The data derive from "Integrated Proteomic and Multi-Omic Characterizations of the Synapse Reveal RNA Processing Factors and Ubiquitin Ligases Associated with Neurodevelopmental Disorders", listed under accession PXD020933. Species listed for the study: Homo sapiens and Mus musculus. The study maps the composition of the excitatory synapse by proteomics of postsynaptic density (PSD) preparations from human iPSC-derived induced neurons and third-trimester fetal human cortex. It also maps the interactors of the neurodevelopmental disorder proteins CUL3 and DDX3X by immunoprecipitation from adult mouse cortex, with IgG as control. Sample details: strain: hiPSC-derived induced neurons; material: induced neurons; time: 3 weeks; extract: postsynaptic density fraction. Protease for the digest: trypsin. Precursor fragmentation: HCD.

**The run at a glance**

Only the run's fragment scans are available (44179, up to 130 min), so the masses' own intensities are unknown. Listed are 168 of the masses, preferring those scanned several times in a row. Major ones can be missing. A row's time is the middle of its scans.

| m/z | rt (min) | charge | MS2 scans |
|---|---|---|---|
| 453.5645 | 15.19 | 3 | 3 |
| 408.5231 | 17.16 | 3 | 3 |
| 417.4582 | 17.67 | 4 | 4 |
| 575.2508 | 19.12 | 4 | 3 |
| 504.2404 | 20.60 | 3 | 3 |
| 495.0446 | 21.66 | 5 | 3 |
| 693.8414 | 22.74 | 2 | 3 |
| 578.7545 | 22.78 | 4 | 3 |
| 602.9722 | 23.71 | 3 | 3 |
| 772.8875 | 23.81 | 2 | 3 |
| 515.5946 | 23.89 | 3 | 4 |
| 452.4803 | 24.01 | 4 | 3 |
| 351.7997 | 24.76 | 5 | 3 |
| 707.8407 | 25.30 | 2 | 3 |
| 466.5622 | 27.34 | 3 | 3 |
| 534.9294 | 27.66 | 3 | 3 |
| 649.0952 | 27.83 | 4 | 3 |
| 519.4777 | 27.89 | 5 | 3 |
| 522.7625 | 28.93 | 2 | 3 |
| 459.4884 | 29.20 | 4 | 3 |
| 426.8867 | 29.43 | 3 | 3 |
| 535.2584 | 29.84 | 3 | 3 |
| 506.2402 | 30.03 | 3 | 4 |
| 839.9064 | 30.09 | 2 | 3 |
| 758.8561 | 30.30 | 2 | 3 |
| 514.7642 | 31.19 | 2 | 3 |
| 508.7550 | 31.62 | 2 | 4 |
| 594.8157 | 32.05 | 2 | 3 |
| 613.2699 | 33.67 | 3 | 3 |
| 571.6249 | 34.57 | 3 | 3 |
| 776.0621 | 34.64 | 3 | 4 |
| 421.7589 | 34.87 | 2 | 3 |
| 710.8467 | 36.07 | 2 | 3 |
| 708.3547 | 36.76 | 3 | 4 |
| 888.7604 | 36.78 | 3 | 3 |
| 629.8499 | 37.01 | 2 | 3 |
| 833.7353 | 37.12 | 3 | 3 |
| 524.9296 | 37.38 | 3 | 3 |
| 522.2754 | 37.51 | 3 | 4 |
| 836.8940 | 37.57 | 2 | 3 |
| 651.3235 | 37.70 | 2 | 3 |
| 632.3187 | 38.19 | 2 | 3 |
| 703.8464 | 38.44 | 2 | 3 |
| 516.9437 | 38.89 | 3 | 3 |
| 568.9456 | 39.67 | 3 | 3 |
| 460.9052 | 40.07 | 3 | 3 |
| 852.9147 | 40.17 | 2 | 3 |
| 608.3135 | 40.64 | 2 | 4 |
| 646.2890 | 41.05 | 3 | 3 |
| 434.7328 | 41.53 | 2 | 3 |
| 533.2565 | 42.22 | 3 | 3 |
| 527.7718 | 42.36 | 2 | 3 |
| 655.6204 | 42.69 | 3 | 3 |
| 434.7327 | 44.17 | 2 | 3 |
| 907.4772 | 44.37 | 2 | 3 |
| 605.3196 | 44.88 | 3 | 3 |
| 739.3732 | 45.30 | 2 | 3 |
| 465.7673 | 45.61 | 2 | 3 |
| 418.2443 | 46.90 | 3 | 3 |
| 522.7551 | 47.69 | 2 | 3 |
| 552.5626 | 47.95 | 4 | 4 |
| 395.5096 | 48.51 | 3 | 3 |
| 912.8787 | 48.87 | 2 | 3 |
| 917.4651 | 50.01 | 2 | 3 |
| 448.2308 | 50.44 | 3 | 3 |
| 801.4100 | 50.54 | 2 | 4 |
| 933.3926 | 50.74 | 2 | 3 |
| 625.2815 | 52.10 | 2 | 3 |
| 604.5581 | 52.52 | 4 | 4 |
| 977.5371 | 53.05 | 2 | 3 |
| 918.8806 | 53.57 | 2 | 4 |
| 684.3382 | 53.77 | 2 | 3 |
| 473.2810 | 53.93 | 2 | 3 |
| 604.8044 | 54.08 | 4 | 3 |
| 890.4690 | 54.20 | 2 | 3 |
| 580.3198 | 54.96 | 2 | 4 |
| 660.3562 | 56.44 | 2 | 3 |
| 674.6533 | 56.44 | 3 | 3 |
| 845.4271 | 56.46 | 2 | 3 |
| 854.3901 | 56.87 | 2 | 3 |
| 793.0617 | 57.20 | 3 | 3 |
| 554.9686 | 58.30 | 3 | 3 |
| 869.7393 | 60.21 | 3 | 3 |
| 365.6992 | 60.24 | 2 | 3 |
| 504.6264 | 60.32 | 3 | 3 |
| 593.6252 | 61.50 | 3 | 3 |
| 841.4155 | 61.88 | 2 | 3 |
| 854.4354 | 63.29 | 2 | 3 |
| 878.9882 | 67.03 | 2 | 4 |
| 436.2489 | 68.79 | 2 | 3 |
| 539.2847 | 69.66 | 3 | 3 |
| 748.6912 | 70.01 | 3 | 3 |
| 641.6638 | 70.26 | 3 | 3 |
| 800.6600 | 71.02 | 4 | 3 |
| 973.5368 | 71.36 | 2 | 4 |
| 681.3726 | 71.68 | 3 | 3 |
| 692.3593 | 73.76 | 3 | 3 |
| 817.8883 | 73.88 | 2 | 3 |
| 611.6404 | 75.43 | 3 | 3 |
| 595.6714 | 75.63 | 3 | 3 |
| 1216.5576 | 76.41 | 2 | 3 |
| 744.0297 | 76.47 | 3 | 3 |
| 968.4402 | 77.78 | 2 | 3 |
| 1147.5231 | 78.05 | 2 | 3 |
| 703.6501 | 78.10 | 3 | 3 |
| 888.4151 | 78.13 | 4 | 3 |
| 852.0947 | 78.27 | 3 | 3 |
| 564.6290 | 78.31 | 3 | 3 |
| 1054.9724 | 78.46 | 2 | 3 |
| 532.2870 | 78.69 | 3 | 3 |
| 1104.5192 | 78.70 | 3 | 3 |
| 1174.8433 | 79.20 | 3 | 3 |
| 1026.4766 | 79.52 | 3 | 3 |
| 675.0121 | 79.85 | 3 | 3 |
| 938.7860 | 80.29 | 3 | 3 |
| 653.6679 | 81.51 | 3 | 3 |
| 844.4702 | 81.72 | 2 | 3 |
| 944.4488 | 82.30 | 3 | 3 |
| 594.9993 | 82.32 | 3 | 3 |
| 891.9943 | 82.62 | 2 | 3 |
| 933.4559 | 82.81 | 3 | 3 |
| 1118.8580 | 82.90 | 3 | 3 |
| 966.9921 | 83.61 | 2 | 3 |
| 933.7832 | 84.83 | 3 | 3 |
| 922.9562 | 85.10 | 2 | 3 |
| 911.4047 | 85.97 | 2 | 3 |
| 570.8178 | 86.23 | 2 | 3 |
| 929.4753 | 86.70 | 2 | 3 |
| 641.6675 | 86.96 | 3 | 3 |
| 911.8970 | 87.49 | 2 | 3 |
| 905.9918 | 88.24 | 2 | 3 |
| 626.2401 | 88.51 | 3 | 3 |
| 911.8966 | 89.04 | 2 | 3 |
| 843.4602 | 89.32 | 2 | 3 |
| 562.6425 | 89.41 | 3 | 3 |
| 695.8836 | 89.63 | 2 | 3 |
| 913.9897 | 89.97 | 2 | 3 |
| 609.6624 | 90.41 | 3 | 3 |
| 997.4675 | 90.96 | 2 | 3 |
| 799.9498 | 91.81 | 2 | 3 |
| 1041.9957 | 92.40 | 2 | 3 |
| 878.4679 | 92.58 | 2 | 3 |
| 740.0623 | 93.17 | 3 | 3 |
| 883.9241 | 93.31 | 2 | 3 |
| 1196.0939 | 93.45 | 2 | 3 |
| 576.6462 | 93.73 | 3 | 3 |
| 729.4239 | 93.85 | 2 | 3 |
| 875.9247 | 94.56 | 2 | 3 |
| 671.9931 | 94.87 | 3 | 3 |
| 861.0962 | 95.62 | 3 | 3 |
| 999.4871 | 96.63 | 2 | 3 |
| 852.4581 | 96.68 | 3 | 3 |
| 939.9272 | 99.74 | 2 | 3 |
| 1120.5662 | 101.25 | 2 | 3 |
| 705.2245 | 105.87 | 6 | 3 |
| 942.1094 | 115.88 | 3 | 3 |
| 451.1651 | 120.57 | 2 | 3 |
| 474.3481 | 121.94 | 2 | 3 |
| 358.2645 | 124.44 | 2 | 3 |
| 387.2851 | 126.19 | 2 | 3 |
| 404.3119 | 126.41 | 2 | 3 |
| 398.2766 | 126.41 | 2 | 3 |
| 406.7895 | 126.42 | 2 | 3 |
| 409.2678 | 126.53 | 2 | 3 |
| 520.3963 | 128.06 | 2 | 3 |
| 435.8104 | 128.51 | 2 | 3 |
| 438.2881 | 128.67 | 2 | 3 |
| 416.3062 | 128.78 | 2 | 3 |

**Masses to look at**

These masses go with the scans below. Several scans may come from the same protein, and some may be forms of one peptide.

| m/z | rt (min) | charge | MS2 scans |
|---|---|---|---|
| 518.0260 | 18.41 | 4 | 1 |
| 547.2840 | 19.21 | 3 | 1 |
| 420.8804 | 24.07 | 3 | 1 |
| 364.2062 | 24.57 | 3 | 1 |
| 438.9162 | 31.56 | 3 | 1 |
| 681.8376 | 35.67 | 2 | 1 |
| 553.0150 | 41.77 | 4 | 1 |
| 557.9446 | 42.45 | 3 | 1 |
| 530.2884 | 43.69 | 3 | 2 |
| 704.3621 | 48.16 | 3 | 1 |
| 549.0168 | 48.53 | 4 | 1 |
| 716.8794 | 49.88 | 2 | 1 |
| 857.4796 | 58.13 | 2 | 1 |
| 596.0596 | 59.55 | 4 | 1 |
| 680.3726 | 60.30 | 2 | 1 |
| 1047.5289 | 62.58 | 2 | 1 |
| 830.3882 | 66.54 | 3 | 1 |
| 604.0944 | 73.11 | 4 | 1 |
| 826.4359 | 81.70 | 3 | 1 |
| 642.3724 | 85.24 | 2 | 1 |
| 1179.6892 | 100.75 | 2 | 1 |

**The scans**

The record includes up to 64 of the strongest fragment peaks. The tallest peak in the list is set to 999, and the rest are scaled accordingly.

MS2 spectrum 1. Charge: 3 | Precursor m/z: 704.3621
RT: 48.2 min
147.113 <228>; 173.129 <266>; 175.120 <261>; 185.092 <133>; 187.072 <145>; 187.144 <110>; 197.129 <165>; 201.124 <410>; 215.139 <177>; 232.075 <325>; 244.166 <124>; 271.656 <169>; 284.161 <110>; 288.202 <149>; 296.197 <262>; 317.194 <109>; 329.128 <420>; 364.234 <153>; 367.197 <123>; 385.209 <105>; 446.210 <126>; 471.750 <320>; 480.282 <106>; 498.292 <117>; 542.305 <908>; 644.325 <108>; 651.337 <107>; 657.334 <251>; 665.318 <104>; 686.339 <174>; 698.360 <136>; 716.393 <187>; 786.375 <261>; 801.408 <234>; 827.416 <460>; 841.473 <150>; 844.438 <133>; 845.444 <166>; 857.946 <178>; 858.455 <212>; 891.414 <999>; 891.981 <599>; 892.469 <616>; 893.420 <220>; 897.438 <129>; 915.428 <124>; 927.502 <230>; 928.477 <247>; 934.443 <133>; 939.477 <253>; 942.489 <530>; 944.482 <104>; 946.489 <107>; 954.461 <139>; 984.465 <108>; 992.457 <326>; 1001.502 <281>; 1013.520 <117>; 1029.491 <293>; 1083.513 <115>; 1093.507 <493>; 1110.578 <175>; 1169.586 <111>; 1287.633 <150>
Peptide call: C[Carbamidomethyl]PAPPRGPPAPAPEVEELAR - 90%
Source protein: Nestin (NES, P48681)
Annotation:
m/z 891.981: y17 2+
m/z 942.489: y8
m/z 827.416: y7-H2O
m/z 329.128: b3
m/z 471.750: y8 2+
m/z 1001.502: b10
m/z 175.120: y1
m/z 927.502: y18 2+
m/z 716.393: y6
m/z 1110.578: y10
m/z 845.444: y7
m/z 698.360: precursor-H2O 3+
m/z 1013.520: y9
m/z 1169.586: b12
m/z 984.465: b10-NH3

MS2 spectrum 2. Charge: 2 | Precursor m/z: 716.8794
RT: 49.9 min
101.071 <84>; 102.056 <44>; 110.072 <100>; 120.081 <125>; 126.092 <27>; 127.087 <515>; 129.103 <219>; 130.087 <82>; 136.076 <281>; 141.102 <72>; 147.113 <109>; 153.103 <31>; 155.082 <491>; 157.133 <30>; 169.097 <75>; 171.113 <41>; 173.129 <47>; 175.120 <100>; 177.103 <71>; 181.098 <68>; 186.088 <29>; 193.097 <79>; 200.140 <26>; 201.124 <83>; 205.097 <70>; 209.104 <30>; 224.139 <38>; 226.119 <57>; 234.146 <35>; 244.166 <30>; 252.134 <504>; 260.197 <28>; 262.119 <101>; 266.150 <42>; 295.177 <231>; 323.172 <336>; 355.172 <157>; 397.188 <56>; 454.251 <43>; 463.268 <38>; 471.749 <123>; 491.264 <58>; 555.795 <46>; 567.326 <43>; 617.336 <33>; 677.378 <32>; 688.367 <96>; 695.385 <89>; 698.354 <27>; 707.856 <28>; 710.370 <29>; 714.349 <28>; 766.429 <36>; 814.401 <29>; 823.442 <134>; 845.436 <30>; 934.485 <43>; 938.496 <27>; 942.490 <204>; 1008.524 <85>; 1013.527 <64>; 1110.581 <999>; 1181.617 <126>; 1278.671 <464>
Relative to scan 1, the neutral mass is about 678.32 Da lighter. The peaks in common include that scan's y1, y7, y8, y8 2+, y9 and y10. Moved by the same mass: that scan's b12 to 491.264 (b6 here).
Peptide call: GPPAPAPEVEELAR - 99%
Source protein: Nestin (NES, P48681)
Annotation:
m/z 1110.581: y10
m/z 127.087: a2
m/z 252.134: b3
m/z 155.082: b2
m/z 1278.671: y12
m/z 323.172: b4
m/z 295.177: a4
m/z 942.490: y8
m/z 1181.617: y11
m/z 471.749: y8 2+
m/z 175.120: y1
m/z 688.367: y13 2+
m/z 169.097: int(PA)
m/z 141.102: int(PA-CO)
m/z 1013.527: y9
m/z 491.264: b6
m/z 555.795: y10 2+
m/z 102.056: imm(E)
m/z 266.150: int(PPA)
m/z 224.139: a3
m/z 463.268: a6
m/z 845.436: y7

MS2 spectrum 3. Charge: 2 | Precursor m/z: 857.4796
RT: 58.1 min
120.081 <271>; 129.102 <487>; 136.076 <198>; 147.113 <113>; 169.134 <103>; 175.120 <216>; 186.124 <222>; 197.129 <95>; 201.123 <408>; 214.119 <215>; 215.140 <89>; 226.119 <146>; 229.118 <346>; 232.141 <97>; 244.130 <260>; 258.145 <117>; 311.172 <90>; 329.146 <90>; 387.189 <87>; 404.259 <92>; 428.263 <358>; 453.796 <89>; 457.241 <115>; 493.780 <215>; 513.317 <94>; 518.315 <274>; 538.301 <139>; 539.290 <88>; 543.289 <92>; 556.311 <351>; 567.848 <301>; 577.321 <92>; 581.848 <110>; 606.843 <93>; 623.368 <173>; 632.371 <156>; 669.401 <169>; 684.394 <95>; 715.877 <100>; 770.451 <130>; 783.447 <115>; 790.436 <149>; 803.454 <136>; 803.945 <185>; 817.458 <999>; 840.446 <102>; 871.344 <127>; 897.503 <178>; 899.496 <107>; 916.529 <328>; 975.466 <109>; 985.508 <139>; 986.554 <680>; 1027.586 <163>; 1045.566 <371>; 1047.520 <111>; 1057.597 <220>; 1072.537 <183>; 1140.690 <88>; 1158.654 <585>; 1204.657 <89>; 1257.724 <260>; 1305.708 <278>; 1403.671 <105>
Peptide call: NVDKVLEVPPVVYSR - 99%
Source protein: Cytosolic acyl coenzyme A thioester hydrolase (ACOT7, O00154)
Annotation:
m/z 817.458: y7
m/z 1158.654: y10
m/z 1045.566: y9
m/z 556.311: b5
m/z 916.529: y8
m/z 1257.724: y11
m/z 186.124: a2
m/z 175.120: y1
m/z 214.119: b2
m/z 136.076: imm(Y)
m/z 897.503: b8
m/z 669.401: b6
m/z 538.301: b5-H2O
m/z 457.241: b4
m/z 899.496: y8-NH3
m/z 329.146: b3

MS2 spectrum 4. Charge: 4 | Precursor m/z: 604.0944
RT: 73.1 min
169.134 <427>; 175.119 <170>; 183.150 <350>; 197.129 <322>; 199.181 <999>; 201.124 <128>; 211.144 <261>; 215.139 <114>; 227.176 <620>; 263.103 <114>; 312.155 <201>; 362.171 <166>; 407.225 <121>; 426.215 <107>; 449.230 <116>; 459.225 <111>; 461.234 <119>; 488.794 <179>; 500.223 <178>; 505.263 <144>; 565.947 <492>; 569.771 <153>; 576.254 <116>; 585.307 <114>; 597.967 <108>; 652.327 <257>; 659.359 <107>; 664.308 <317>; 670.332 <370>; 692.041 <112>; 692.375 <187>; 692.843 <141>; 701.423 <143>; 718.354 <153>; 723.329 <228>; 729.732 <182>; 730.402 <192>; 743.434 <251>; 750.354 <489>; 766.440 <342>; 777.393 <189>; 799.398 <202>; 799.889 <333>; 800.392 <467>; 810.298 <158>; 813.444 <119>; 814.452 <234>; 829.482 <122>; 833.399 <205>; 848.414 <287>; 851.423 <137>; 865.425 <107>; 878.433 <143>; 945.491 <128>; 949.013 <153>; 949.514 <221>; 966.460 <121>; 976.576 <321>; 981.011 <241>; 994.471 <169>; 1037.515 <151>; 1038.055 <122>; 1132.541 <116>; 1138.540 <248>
Peptide call: LLLLAGVDRLDKDLTIGQM[Oxidation]QGK - 90%
Source protein: Protein phosphatase methylesterase 1 (PPME1, Q9Y570)
Annotation:
m/z 199.181: a2
m/z 227.176: b2
m/z 664.308: y6
m/z 981.011: y18 2+
m/z 949.514: y18-CH4SO 2+ 13C
m/z 777.393: y7
m/z 692.375: y19 3+ 13C
m/z 729.732: y20 3+
m/z 949.013: y18-CH4SO 2+
m/z 878.433: y8
m/z 945.491: y17 2+
m/z 692.041: y19 3+
Apparently also in the isolation window: HSQFIGYPITLYLEK, charge 3, m/z 603.66; its peaks: b4 500.223, b6 670.332, y6 766.440, b7 833.399, y8 976.576

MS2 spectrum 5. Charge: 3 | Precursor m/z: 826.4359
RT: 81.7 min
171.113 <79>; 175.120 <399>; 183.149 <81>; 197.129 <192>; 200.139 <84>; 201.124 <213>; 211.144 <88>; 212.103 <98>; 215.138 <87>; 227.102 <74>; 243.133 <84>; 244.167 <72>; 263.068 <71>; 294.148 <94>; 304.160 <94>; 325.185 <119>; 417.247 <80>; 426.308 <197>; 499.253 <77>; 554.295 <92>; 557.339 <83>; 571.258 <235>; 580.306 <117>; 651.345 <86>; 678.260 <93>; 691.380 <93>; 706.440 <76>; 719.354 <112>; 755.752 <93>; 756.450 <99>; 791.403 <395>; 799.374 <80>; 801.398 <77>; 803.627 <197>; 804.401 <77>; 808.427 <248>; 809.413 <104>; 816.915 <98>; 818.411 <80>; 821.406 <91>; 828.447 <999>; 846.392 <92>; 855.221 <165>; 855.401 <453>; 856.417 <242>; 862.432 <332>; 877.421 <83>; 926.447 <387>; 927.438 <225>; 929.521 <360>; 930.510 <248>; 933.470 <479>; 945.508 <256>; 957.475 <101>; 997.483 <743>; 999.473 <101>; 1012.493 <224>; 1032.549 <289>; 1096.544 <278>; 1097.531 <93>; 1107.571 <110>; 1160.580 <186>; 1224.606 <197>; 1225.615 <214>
Peptide call: ALKLPNLVDM[Oxidation]AAQVAAGM[Oxidation]AYIER - 99%
Source protein: Tyrosine-protein kinase Fyn (FYN, P06241)
Annotation:
m/z 997.483: y9
m/z 855.401: y7
m/z 175.120: y1
m/z 791.403: y7-CH4SO
m/z 926.447: y8
m/z 1032.549: y10-CH4SO
m/z 1096.544: y10
m/z 1225.615: y11 13C
m/z 426.308: b4
m/z 1224.606: y11
m/z 325.185: int(LPN)
m/z 580.306: y4
m/z 304.160: y2
m/z 691.380: b13 2+
m/z 651.345: y5
m/z 417.247: y3

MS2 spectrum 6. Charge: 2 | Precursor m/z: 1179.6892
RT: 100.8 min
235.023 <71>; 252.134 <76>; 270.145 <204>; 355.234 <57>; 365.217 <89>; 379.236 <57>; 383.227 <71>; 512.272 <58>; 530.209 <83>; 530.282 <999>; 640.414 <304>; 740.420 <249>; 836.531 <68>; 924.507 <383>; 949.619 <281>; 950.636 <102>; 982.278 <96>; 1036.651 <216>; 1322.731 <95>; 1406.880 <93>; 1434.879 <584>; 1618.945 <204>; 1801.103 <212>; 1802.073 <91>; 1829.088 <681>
Peptide call: RLGSLLPVLSPTSLPSPLPATLE - 90%
Source protein: Nestin (NES, P48681)
Annotation:
m/z 530.282: y5
m/z 1829.088: b18
m/z 1434.879: b14
m/z 924.507: y9
m/z 640.414: b6
m/z 949.619: b9
m/z 740.420: y7
m/z 1036.651: b10
m/z 1801.103: a18
m/z 1618.945: b16
m/z 270.145: int(PAT)
m/z 1322.731: y13
m/z 1406.880: a14
m/z 252.134: int(PAT-H2O)
m/z 383.227: int(LPAT)
m/z 836.531: b8
m/z 512.272: y5-H2O
m/z 379.236: int(PLPA)

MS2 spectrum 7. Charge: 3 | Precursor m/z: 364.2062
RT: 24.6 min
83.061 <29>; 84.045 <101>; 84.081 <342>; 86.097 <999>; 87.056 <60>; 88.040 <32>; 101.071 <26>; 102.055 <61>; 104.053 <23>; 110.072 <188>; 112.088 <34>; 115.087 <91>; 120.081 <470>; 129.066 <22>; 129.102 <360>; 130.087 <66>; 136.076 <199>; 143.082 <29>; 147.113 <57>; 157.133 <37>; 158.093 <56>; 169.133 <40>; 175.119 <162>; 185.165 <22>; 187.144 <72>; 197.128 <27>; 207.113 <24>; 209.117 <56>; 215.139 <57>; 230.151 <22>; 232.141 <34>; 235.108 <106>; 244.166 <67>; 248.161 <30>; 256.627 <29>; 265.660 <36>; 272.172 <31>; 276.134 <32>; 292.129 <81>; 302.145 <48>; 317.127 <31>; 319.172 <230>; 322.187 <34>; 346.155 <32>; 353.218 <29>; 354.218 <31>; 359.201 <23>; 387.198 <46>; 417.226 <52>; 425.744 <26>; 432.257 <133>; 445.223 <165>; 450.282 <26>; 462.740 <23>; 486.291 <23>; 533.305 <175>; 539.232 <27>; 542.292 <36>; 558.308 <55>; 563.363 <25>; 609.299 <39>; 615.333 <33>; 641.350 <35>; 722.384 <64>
Peptide call: KGC[Carbamidomethyl]VITISGR - 99%
Source protein: Cytosolic acyl coenzyme A thioester hydrolase (ACOT7, O00154)
Annotation:
m/z 86.097: imm(L/I)
m/z 84.081: imm(K-NH3)
m/z 319.172: y3
m/z 533.305: y5
m/z 445.223: b4
m/z 175.119: y1
m/z 432.257: y4
m/z 158.093: y1-NH3
m/z 558.308: b5
m/z 417.226: a4
m/z 302.145: y3-NH3
m/z 641.350: b6-H2O
m/z 112.088: imm(R-NH3)
m/z 232.141: y2
m/z 346.155: b3
m/z 317.127: int(GC[Carbamidomethyl]V)

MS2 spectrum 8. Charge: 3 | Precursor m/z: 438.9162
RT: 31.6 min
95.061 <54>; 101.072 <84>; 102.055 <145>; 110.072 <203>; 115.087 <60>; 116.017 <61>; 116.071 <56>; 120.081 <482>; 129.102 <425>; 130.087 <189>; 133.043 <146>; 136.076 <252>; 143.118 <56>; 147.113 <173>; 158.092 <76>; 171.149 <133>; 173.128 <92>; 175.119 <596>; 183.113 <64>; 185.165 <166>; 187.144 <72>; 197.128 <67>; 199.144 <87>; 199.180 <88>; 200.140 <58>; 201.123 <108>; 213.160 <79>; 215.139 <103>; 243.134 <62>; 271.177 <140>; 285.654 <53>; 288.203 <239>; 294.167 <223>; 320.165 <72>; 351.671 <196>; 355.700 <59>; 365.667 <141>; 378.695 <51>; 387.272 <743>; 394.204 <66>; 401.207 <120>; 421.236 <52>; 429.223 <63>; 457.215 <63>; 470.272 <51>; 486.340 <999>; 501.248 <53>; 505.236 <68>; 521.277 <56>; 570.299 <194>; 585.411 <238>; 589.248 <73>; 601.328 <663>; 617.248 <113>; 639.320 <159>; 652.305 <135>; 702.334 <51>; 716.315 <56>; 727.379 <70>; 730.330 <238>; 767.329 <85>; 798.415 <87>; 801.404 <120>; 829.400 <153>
Peptide call: IGRNEC[Carbamidomethyl]VVVIR - 99%
Source protein: Eukaryotic translation initiation factor 2 subunit 1 (EIF2S1, P05198)
Annotation:
m/z 486.340: y4
m/z 387.272: y3
m/z 601.328: y10 2+
m/z 175.119: y1
m/z 288.203: y2
m/z 585.411: y5
m/z 730.330: b6
m/z 570.299: b5
m/z 185.165: int(VI-CO)
m/z 829.400: b7
m/z 133.043: imm(C(cam))
m/z 102.055: imm(E)
m/z 365.667: b6 2+
m/z 271.177: y2-NH3
m/z 171.149: int(VV-CO)
m/z 801.404: a7
m/z 199.144: int(VV)
m/z 213.160: int(VI)
m/z 158.092: y1-NH3
m/z 457.215: int(GRNE)
m/z 143.118: a2
m/z 285.654: b5 2+
m/z 702.334: a6

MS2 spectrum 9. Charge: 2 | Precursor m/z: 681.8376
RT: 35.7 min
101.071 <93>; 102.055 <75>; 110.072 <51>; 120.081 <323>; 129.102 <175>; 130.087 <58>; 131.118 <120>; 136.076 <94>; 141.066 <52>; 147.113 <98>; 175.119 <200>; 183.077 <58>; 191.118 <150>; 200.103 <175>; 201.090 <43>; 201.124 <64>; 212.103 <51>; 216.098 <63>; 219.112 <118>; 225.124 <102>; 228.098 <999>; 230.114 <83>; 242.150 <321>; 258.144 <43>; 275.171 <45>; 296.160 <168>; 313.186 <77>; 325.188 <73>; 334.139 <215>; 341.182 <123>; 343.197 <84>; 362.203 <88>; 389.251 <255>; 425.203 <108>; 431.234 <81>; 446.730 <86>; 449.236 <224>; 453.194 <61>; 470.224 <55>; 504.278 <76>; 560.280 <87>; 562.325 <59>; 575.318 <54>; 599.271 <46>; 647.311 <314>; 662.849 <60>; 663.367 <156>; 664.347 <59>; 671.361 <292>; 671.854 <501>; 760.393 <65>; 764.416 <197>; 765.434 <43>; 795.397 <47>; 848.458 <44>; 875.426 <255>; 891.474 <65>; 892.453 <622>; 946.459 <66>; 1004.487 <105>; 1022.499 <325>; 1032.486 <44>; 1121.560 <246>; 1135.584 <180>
Peptide call: C[Carbamidomethyl]SHITTITSSQK - 90%
Source protein: Protein SIX6OS1 (SIX6OS1, Q8N1H7)
Annotation:
m/z 449.236: y4
m/z 764.416: y7
m/z 129.102: y1-H2O
m/z 663.367: y6
m/z 147.113: y1
m/z 101.071: imm(Q)
m/z 362.203: y3
m/z 130.087: y1-NH3
m/z 110.072: imm(H)
m/z 275.171: y2
m/z 258.144: y2-NH3

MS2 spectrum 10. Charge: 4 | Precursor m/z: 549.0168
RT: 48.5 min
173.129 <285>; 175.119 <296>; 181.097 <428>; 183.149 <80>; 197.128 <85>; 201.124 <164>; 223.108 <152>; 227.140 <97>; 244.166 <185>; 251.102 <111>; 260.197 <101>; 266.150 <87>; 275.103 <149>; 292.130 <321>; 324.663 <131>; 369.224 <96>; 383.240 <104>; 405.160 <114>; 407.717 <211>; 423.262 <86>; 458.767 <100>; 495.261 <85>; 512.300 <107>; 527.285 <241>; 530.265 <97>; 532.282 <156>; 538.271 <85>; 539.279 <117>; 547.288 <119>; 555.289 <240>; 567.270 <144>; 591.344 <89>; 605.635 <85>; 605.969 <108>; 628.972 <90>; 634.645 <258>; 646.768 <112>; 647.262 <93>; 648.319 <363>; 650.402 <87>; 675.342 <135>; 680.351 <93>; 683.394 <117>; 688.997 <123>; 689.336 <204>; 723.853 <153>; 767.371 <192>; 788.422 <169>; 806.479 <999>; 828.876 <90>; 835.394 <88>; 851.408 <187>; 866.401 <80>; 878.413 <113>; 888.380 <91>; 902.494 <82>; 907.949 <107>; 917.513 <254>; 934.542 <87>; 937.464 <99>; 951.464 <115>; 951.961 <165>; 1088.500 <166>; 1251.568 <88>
Peptide call: GAYSLSIRDWDDMKGDHVK - 90%
Source protein: Tyrosine-protein kinase Fyn (FYN, P06241)
Annotation:
m/z 292.130: b3
m/z 634.645: y16 3+
m/z 555.289: y5
m/z 407.717: y7 2+
m/z 689.336: y17 3+ 13C
m/z 851.408: y14 2+
m/z 951.961: y16 2+ 13C
m/z 688.997: y17 3+
m/z 951.464: y16 2+
m/z 605.969: y15 3+ 13C
m/z 907.949: y15 2+
m/z 383.240: y3
m/z 605.635: y15 3+

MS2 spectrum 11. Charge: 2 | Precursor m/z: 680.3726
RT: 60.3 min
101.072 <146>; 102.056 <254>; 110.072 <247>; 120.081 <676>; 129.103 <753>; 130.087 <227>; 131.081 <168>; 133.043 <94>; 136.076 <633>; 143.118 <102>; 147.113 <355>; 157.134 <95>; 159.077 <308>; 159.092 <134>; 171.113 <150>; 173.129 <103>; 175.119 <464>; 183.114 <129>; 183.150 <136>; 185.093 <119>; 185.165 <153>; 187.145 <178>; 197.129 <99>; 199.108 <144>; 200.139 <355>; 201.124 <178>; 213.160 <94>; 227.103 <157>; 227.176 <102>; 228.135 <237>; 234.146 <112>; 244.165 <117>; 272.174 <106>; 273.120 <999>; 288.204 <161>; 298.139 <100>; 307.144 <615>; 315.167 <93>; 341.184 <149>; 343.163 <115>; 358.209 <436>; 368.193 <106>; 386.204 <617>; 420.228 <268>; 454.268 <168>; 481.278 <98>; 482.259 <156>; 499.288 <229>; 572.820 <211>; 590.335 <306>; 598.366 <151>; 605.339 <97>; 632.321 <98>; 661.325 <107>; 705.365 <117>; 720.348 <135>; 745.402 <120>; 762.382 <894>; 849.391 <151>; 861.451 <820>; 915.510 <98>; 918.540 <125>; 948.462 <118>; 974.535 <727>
Peptide call: SANILVGN[Deamidated]GLIC[Carbamidomethyl]K - 99%
Source protein: Tyrosine-protein kinase Fyn (FYN, P06241)
Annotation:
m/z 273.120: b3
m/z 762.382: y7
m/z 861.451: y8
m/z 129.103: y1-H2O
m/z 974.535: y9
m/z 386.204: b4
m/z 307.144: y2
m/z 358.209: a4
m/z 200.139: int(NI-CO)
m/z 147.113: y1
m/z 159.077: b2
m/z 590.335: y5
m/z 420.228: y3
m/z 228.135: int(NI)
m/z 499.288: b5
m/z 130.087: y1-NH3
m/z 131.081: a2
m/z 482.259: b5-NH3
m/z 185.165: int(LV-CO)
m/z 171.113: int(GL)
m/z 705.365: y6
m/z 343.163: int(GN[Deamidated]GL)
m/z 368.193: b4-H2O
m/z 143.118: int(GL-CO)
m/z 227.176: int(IL)
m/z 481.278: b5-H2O
m/z 213.160: int(LV)
m/z 133.043: imm(C(cam))

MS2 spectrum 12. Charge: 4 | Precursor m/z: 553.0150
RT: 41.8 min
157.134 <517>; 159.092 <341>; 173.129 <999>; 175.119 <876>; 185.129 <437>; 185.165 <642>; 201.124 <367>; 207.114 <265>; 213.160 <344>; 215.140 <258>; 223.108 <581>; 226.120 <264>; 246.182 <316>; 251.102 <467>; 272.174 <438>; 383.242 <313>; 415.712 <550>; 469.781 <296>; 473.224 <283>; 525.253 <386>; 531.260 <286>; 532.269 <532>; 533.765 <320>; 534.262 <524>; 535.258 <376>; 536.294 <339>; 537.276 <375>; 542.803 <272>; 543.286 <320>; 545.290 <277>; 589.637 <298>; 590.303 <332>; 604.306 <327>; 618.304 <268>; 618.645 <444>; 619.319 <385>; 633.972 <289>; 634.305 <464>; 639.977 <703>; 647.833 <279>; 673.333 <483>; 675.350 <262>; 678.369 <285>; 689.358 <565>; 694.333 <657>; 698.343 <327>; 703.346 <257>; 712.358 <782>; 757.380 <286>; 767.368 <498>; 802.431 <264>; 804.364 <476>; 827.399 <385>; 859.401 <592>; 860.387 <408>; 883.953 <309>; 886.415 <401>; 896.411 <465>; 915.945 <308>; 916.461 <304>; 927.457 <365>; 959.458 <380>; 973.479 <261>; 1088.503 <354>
Compared with scan 10, this peptide measures about 15.99 Da heavier. Recurring here: that scan's y3. Shifted by that mass, divided by the ion's charge: that scan's y7 2+ to 415.712, y14 2+ to 859.401, y15 2+ to 915.945, y16 2+ to 959.458, y16 3+ to 639.977.
Peptide call: GAYSLSIRDWDDM[Oxidation]KGDHVK - 90%
Source protein: Tyrosine-protein kinase Fyn (FYN, P06241)
Annotation:
m/z 639.977: y16 3+
m/z 694.333: y17 3+
m/z 859.401: y14 2+
m/z 415.712: y7 2+
m/z 827.399: y14-CH4SO 2+
m/z 959.458: y16 2+
m/z 537.276: y5-H2O
m/z 927.457: y16-CH4SO 2+
m/z 159.092: imm(W)
m/z 246.182: y2
m/z 383.242: y3
m/z 915.945: y15 2+
m/z 473.224: y8 2+

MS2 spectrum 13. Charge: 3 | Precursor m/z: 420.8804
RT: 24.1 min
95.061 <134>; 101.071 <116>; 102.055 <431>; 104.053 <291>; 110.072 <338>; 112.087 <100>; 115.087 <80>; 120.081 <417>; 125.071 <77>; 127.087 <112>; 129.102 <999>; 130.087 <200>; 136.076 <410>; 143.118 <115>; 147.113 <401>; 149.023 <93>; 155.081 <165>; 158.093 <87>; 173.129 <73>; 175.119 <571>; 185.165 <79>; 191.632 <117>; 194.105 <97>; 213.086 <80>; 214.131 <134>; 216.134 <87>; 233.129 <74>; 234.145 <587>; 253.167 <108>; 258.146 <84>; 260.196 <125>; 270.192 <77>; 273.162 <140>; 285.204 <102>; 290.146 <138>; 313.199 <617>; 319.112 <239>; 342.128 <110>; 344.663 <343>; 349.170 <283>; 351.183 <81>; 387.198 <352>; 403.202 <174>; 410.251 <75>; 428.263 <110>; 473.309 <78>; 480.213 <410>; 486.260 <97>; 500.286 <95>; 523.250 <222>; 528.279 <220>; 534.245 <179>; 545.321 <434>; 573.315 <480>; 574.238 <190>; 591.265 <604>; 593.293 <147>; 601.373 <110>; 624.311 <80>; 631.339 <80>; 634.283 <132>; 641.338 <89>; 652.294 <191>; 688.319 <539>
Peptide call: GRVPYPGMNNR - 99%
Source protein: Tyrosine-protein kinase Fyn (FYN, P06241) (or a close relative)
Annotation:
m/z 313.199: b3
m/z 591.265: y5
m/z 175.119: y1
m/z 688.319: y6
m/z 573.315: b5
m/z 545.321: a5
m/z 136.076: imm(Y)
m/z 344.663: y6 2+
m/z 104.053: imm(M)
m/z 574.238: y5-NH3
m/z 534.245: y4
m/z 403.202: y3
m/z 214.131: b2
m/z 285.204: a3
m/z 112.087: imm(R-NH3)
m/z 158.093: y1-NH3
m/z 410.251: b4

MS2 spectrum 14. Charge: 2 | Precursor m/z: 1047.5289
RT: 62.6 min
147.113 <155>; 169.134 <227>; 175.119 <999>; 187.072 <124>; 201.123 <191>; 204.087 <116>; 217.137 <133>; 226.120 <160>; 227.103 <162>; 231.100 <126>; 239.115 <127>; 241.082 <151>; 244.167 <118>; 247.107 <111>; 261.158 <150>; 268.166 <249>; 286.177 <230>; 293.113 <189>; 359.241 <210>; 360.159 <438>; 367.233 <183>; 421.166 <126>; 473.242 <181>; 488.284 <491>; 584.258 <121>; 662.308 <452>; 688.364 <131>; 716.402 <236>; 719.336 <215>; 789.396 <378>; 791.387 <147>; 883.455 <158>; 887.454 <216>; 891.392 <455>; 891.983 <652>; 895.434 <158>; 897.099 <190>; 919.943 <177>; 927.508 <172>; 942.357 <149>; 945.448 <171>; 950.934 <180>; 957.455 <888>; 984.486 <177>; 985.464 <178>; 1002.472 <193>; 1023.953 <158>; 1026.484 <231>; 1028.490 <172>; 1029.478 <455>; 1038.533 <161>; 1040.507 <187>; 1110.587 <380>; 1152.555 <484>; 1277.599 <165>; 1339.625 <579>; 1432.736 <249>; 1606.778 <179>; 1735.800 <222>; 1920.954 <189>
Compared with scan 1, the neutral mass is about 17.02 Da lighter. The peaks in common include scan 1's y1, y6, y10, y17 2+ and y18 2+. Shifted by that mass: that scan's b10 to 984.486, b12 to 1152.555.
Peptide call: C[Pyro-carbamidomethyl]PAPPRGPPAPAPEVEELAR - 70%
Source protein: Nestin (NES, P48681), if the peptide is right
Annotation:
m/z 175.119: y1
m/z 891.983: y17 2+
m/z 488.284: y4
m/z 1152.555: b12
m/z 662.308: b6
m/z 1110.587: y10
m/z 1432.736: y14
m/z 716.402: y6
m/z 1735.800: b17
m/z 719.336: b7
m/z 359.241: y3
m/z 1606.778: b16
m/z 984.486: b10
m/z 927.508: y18 2+
m/z 1038.533: precursor-H2O 2+
m/z 895.434: b9-H2O
m/z 883.455: y17-NH3 2+
m/z 688.364: y13 2+
m/z 584.258: int(PEVEE)

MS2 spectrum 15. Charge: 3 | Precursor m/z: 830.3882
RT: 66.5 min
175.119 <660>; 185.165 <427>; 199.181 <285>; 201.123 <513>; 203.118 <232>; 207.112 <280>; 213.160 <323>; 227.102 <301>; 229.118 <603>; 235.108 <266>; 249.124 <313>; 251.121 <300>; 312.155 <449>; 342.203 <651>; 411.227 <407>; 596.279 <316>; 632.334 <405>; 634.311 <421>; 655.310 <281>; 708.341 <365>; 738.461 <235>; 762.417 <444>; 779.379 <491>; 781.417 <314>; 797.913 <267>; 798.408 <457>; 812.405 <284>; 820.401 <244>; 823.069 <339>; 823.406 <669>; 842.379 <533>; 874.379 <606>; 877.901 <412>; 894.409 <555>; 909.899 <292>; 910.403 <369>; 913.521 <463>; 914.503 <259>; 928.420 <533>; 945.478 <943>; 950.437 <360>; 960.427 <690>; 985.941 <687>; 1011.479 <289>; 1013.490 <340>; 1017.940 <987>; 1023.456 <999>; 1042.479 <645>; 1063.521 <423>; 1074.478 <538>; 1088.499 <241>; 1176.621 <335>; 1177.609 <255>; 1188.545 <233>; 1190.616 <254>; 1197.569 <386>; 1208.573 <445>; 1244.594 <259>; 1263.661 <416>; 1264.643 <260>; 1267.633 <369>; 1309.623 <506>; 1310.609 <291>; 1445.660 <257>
Peptide call: LDILDTAGQEEFGAMREQYM[Oxidation]R - 50% / LDILDTAGQEEFGAM[Oxidation]REQYMR - 40%
The doubt is over which residue is modified.
Source protein: Ras-related protein R-Ras2 (RRAS2, P62070) (or a close relative)
Annotation (first sequence):
m/z 1017.940: y17 2+
m/z 960.427: y16 2+
m/z 985.941: y17-CH4SO 2+
m/z 175.119: y1
m/z 342.203: b3
m/z 1042.479: y18-CH4SO 2+
m/z 874.379: y14 2+
m/z 229.118: b2
m/z 1074.478: y18 2+
m/z 842.379: y14-CH4SO 2+
m/z 928.420: y16-CH4SO 2+
m/z 201.123: a2
m/z 877.901: y15-CH4SO 2+
m/z 910.403: y15 2+ 13C
m/z 781.417: b8-H2O
m/z 909.899: y15 2+
m/z 1188.545: y20 2+

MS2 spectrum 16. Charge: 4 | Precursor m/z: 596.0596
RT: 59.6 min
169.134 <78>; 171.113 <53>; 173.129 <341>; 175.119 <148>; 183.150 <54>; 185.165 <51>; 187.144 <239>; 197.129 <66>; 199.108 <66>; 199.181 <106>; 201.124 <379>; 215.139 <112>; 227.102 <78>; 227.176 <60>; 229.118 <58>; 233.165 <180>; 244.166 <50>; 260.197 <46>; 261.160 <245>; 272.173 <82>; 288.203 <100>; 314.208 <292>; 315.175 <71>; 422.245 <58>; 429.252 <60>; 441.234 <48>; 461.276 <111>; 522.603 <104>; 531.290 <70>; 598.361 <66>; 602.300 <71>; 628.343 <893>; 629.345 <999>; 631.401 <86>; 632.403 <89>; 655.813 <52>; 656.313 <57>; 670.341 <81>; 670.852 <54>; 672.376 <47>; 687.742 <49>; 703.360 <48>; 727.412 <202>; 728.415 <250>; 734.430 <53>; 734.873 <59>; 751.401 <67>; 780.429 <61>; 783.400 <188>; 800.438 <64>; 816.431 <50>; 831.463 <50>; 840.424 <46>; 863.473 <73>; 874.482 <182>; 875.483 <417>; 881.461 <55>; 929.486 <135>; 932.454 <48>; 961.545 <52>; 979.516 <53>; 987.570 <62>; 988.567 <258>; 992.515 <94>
Peptide call: TLKPGTMSPESFLEEAQIM[Oxidation]KK - 90%
Source protein: Tyrosine-protein kinase Fyn (FYN, P06241)
Annotation:
m/z 187.144: a2
m/z 783.400: y13 2+
m/z 215.139: b2
m/z 522.603: y13 3+
m/z 992.515: y8
m/z 670.341: y11 2+
m/z 863.473: y7
m/z 751.401: y13-CH4SO 2+
m/z 197.129: b2-H2O
m/z 598.361: b6
m/z 734.873: y12 2+
m/z 422.245: y3
m/z 734.430: y6
m/z 816.431: b8

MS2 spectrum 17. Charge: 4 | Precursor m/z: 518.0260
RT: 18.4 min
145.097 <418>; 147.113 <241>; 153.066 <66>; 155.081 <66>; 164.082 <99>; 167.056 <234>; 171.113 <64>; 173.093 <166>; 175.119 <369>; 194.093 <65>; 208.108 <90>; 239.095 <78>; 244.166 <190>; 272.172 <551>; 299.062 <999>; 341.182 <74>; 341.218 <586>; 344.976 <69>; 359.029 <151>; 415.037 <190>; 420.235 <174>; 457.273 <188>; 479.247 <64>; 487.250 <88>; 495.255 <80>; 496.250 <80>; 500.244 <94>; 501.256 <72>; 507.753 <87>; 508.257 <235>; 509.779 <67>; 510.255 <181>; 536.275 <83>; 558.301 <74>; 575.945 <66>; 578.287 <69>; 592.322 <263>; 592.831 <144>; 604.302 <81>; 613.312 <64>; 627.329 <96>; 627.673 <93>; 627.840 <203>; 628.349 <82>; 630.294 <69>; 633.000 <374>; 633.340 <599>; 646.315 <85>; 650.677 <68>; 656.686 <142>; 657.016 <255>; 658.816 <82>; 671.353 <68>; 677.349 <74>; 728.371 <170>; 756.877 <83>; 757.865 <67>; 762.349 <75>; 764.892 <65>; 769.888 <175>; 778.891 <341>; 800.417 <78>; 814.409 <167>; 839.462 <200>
Peptide call: TATRGPSGSASSRPGVSATPPK - 99%
Source protein: Microtubule-associated protein 1S (MAP1S, Q66K74)
Annotation:
m/z 633.340: y20 3+ 13C
m/z 341.218: y3
m/z 145.097: a2
m/z 633.000: y20 3+
m/z 778.891: b17 2+
m/z 592.322: y12 2+
m/z 657.016: y21 3+ 13C
m/z 147.113: y1
m/z 627.840: y13 2+
m/z 244.166: y2
m/z 769.888: b17-H2O 2+
m/z 728.371: b8
m/z 814.409: b18 2+
m/z 173.093: b2
m/z 656.686: y21 3+
m/z 341.182: int(PGVS)
m/z 671.353: b7
m/z 155.081: b2-H2O
m/z 171.113: y3 2+

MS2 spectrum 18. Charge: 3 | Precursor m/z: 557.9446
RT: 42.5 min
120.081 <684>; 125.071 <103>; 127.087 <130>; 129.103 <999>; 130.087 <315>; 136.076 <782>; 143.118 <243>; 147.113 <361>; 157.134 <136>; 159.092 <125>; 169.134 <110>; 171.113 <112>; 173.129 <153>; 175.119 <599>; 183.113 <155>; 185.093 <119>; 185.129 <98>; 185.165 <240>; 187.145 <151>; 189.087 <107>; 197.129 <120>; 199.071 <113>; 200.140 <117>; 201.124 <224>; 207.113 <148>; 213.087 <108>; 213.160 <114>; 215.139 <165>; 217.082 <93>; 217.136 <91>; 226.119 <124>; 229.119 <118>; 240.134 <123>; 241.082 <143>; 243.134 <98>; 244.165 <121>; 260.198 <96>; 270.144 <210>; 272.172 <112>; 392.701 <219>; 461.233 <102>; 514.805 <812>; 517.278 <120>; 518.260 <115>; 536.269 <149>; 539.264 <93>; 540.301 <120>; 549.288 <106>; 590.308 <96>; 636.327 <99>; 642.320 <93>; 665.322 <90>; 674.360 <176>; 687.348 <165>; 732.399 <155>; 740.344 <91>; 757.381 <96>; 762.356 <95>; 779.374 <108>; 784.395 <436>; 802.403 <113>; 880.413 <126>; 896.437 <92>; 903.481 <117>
Peptide call: LDM[Oxidation]YVLHPPSAGAER - 90%
Source protein: Microtubule-associated protein 1S (MAP1S, Q66K74)
Annotation:
m/z 136.076: imm(Y)
m/z 175.119: y1
m/z 784.395: y8
m/z 201.124: a2
m/z 392.701: y8 2+
m/z 687.348: y7
m/z 229.119: b2
m/z 461.233: y9 2+
m/z 740.344: b14-H2O 2+

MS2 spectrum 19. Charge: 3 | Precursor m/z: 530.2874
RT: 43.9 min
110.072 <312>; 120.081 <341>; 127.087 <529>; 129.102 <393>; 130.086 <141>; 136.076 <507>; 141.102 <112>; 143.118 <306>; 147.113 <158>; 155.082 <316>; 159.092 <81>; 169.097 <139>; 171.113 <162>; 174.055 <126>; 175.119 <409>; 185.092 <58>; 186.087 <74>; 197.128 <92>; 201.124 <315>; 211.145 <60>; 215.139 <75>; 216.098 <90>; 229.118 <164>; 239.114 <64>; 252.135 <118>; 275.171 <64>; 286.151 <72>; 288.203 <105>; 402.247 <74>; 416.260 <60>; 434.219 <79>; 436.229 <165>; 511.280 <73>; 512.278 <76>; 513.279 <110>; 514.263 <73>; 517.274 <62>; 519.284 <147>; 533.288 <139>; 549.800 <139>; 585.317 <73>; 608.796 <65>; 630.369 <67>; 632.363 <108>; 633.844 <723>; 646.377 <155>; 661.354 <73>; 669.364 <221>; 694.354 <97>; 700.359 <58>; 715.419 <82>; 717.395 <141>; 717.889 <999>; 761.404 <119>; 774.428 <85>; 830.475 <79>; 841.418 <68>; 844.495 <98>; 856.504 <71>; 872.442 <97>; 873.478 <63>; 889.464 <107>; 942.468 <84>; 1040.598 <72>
Relative to scan 2, the neutral mass is about 156.10 Da heavier. Recurring here: that scan's b2, b3 and y1. Shifted by that mass, divided by the ion's charge: scan 2's y8 2+ to 549.800 (y9 2+ here), y10 2+ to 633.844 (y11 2+ here).
Peptide call: GPPAPAPEVEELARR - 90%
Source protein: Nestin (NES, P48681)
Annotation:
m/z 717.889: y13 2+
m/z 633.844: y11 2+
m/z 127.087: a2
m/z 175.119: y1
m/z 155.082: b2
m/z 669.364: y12 2+
m/z 549.800: y9 2+
m/z 252.135: b3
m/z 585.317: y10 2+
m/z 511.280: y14 3+

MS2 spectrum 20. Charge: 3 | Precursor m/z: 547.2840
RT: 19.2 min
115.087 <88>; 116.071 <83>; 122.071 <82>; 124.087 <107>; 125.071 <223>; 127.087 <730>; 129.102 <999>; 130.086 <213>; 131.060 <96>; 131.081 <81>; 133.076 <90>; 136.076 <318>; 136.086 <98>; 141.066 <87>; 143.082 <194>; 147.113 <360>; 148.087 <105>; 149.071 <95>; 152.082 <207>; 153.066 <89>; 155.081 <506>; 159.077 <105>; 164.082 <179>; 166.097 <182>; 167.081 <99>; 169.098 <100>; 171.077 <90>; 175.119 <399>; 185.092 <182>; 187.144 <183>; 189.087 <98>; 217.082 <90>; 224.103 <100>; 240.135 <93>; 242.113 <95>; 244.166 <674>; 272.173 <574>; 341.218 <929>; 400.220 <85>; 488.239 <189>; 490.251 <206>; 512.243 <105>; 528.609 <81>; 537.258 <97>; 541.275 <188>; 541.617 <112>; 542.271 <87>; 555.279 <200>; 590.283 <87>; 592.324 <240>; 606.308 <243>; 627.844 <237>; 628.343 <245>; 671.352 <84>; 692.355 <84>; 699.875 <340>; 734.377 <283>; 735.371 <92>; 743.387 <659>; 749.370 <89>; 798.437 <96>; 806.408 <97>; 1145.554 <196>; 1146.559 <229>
Compared with scan 17, this peptide measures about 429.24 Da lighter. The peaks in common include that scan's y1, y2, y3, y12 2+ and y13 2+. Shifted by that mass: scan 17's b7 to 242.113 (b3 here).
Peptide call: GPSGSASSRPGVSATPPK - 90%
Source protein: Microtubule-associated protein 1S (MAP1S, Q66K74)
Annotation:
m/z 129.102: y1-H2O
m/z 341.218: y3
m/z 127.087: a2
m/z 244.166: y2
m/z 743.387: y16 2+
m/z 155.081: b2
m/z 147.113: y1
m/z 699.875: y15 2+
m/z 734.377: y16-H2O 2+
m/z 628.343: y13 2+ 13C
m/z 592.324: y12 2+
m/z 627.844: y13 2+
m/z 130.086: y1-NH3
m/z 541.275: precursor-H2O 3+
m/z 185.092: int(PS)
m/z 159.077: int(SA)
m/z 512.243: b12-NH3 2+
m/z 224.103: b3-H2O
m/z 167.081: int(PS-H2O)
m/z 242.113: b3
m/z 141.066: int(SA-H2O)
m/z 671.352: y14 2+
m/z 131.081: int(SA-CO)

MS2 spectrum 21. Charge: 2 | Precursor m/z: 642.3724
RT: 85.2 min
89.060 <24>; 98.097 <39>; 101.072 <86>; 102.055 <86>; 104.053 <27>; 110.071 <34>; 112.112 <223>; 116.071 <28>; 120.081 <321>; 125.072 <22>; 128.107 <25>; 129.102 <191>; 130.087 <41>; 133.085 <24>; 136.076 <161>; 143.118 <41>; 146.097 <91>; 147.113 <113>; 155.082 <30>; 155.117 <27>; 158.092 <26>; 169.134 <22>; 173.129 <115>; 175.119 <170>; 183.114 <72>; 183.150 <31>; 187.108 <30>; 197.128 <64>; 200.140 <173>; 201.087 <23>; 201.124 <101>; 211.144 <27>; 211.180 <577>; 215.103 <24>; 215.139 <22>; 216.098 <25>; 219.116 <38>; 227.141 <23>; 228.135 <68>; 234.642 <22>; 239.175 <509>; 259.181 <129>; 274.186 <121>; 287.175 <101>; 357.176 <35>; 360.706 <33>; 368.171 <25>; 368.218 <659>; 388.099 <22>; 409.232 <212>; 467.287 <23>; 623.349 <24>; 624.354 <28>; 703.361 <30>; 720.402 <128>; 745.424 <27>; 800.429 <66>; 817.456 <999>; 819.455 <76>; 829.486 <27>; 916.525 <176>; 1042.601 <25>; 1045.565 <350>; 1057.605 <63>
Compared with scan 3, this peptide measures about 430.21 Da lighter. Shared peaks include scan 3's y1, y7, y8 and y9. Shifted by that mass: scan 3's b8 to 467.287 (b4 here).
Peptide call: [Delta:H(2)C(2)]-VLEVPPVVYSR - 80%
Source protein: Cytosolic acyl coenzyme A thioester hydrolase (ACOT7, O00154), if the peptide is right
Annotation:
m/z 817.456: y7
m/z 368.218: b3
m/z 211.180: a2
m/z 239.175: b2
m/z 1045.565: y9
m/z 409.232: y7 2+
m/z 916.525: y8
m/z 175.119: y1
m/z 136.076: imm(Y)
m/z 720.402: y6
m/z 102.055: imm(E)
m/z 800.429: y7-NH3
m/z 197.128: int(VP)
m/z 98.097: a1
m/z 360.706: y6 2+
m/z 158.092: y1-NH3
m/z 623.349: y5
m/z 467.287: b4
m/z 169.134: int(VP-CO)

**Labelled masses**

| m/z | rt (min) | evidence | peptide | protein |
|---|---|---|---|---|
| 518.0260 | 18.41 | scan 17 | TATRGPSGSASSRPGVSATPPK | MAP1S |
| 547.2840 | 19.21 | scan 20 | GPSGSASSRPGVSATPPK | MAP1S |
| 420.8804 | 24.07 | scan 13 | GRVPYPGMNNR | FYN (or a close relative) |
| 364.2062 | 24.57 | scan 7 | KGC[Carbamidomethyl]VITISGR | ACOT7 |
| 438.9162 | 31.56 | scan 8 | IGRNEC[Carbamidomethyl]VVVIR | EIF2S1 |
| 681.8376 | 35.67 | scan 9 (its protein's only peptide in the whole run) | C[Carbamidomethyl]SHITTITSSQK | SIX6OS1 (rests on one peptide) |
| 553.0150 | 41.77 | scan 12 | GAYSLSIRDWDDM[Oxidation]KGDHVK | FYN |
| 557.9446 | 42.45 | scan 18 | LDM[Oxidation]YVLHPPSAGAER | MAP1S |
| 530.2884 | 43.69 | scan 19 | GPPAPAPEVEELARR | NES |
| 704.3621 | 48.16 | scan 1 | C[Carbamidomethyl]PAPPRGPPAPAPEVEELAR | NES |
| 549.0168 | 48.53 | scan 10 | GAYSLSIRDWDDMKGDHVK | FYN |
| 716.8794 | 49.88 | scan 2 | GPPAPAPEVEELAR | NES |
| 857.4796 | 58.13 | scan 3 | NVDKVLEVPPVVYSR | ACOT7 |
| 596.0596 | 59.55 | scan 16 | TLKPGTMSPESFLEEAQIM[Oxidation]KK | FYN |
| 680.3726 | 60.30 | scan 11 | SANILVGN[Deamidated]GLIC[Carbamidomethyl]K | FYN |
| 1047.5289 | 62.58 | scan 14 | C[Pyro-carbamidomethyl]PAPPRGPPAPAPEVEELAR (uncertain) | NES, if the peptide is right |
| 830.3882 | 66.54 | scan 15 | LDILDTAGQEEFGAMREQYM[Oxidation]R (site uncertain) | RRAS2 (or a close relative) |
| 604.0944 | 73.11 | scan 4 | LLLLAGVDRLDKDLTIGQM[Oxidation]QGK | PPME1 |
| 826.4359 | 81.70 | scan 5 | ALKLPNLVDM[Oxidation]AAQVAAGM[Oxidation]AYIER | FYN |
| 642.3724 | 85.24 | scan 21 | [Delta:H(2)C(2)]-VLEVPPVVYSR (uncertain) | ACOT7, if the peptide is right |
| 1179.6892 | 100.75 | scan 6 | RLGSLLPVLSPTSLPSPLPATLE | NES |

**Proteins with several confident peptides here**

- Scans 1, 2, 6 and 19: 4 peptides of Nestin (NES, P48681). These scans cover residues 161-181 and 343-365 of its 1621 residues. Scan 14 may belong here too.
- Scans 3 and 7: 2 peptides of Cytosolic acyl coenzyme A thioester hydrolase (ACOT7, O00154). These scans cover residues 169-183 and 286-295 of its 380 residues. Scan 21 may belong here too.
- Scans 5, 10, 11, 12, 13 and 16: 5 peptides of Tyrosine-protein kinase Fyn (FYN, P06241). These scans cover residues 183-201, 300-320, 361-383, 393-405 and 463-473 of its 537 residues. 1 of the peptides could also come from a close relative.
- Scans 17, 18 and 20: 3 peptides of Microtubule-associated protein 1S (MAP1S, Q66K74). These scans cover residues 393-407 and 923-944 of its 1059 residues.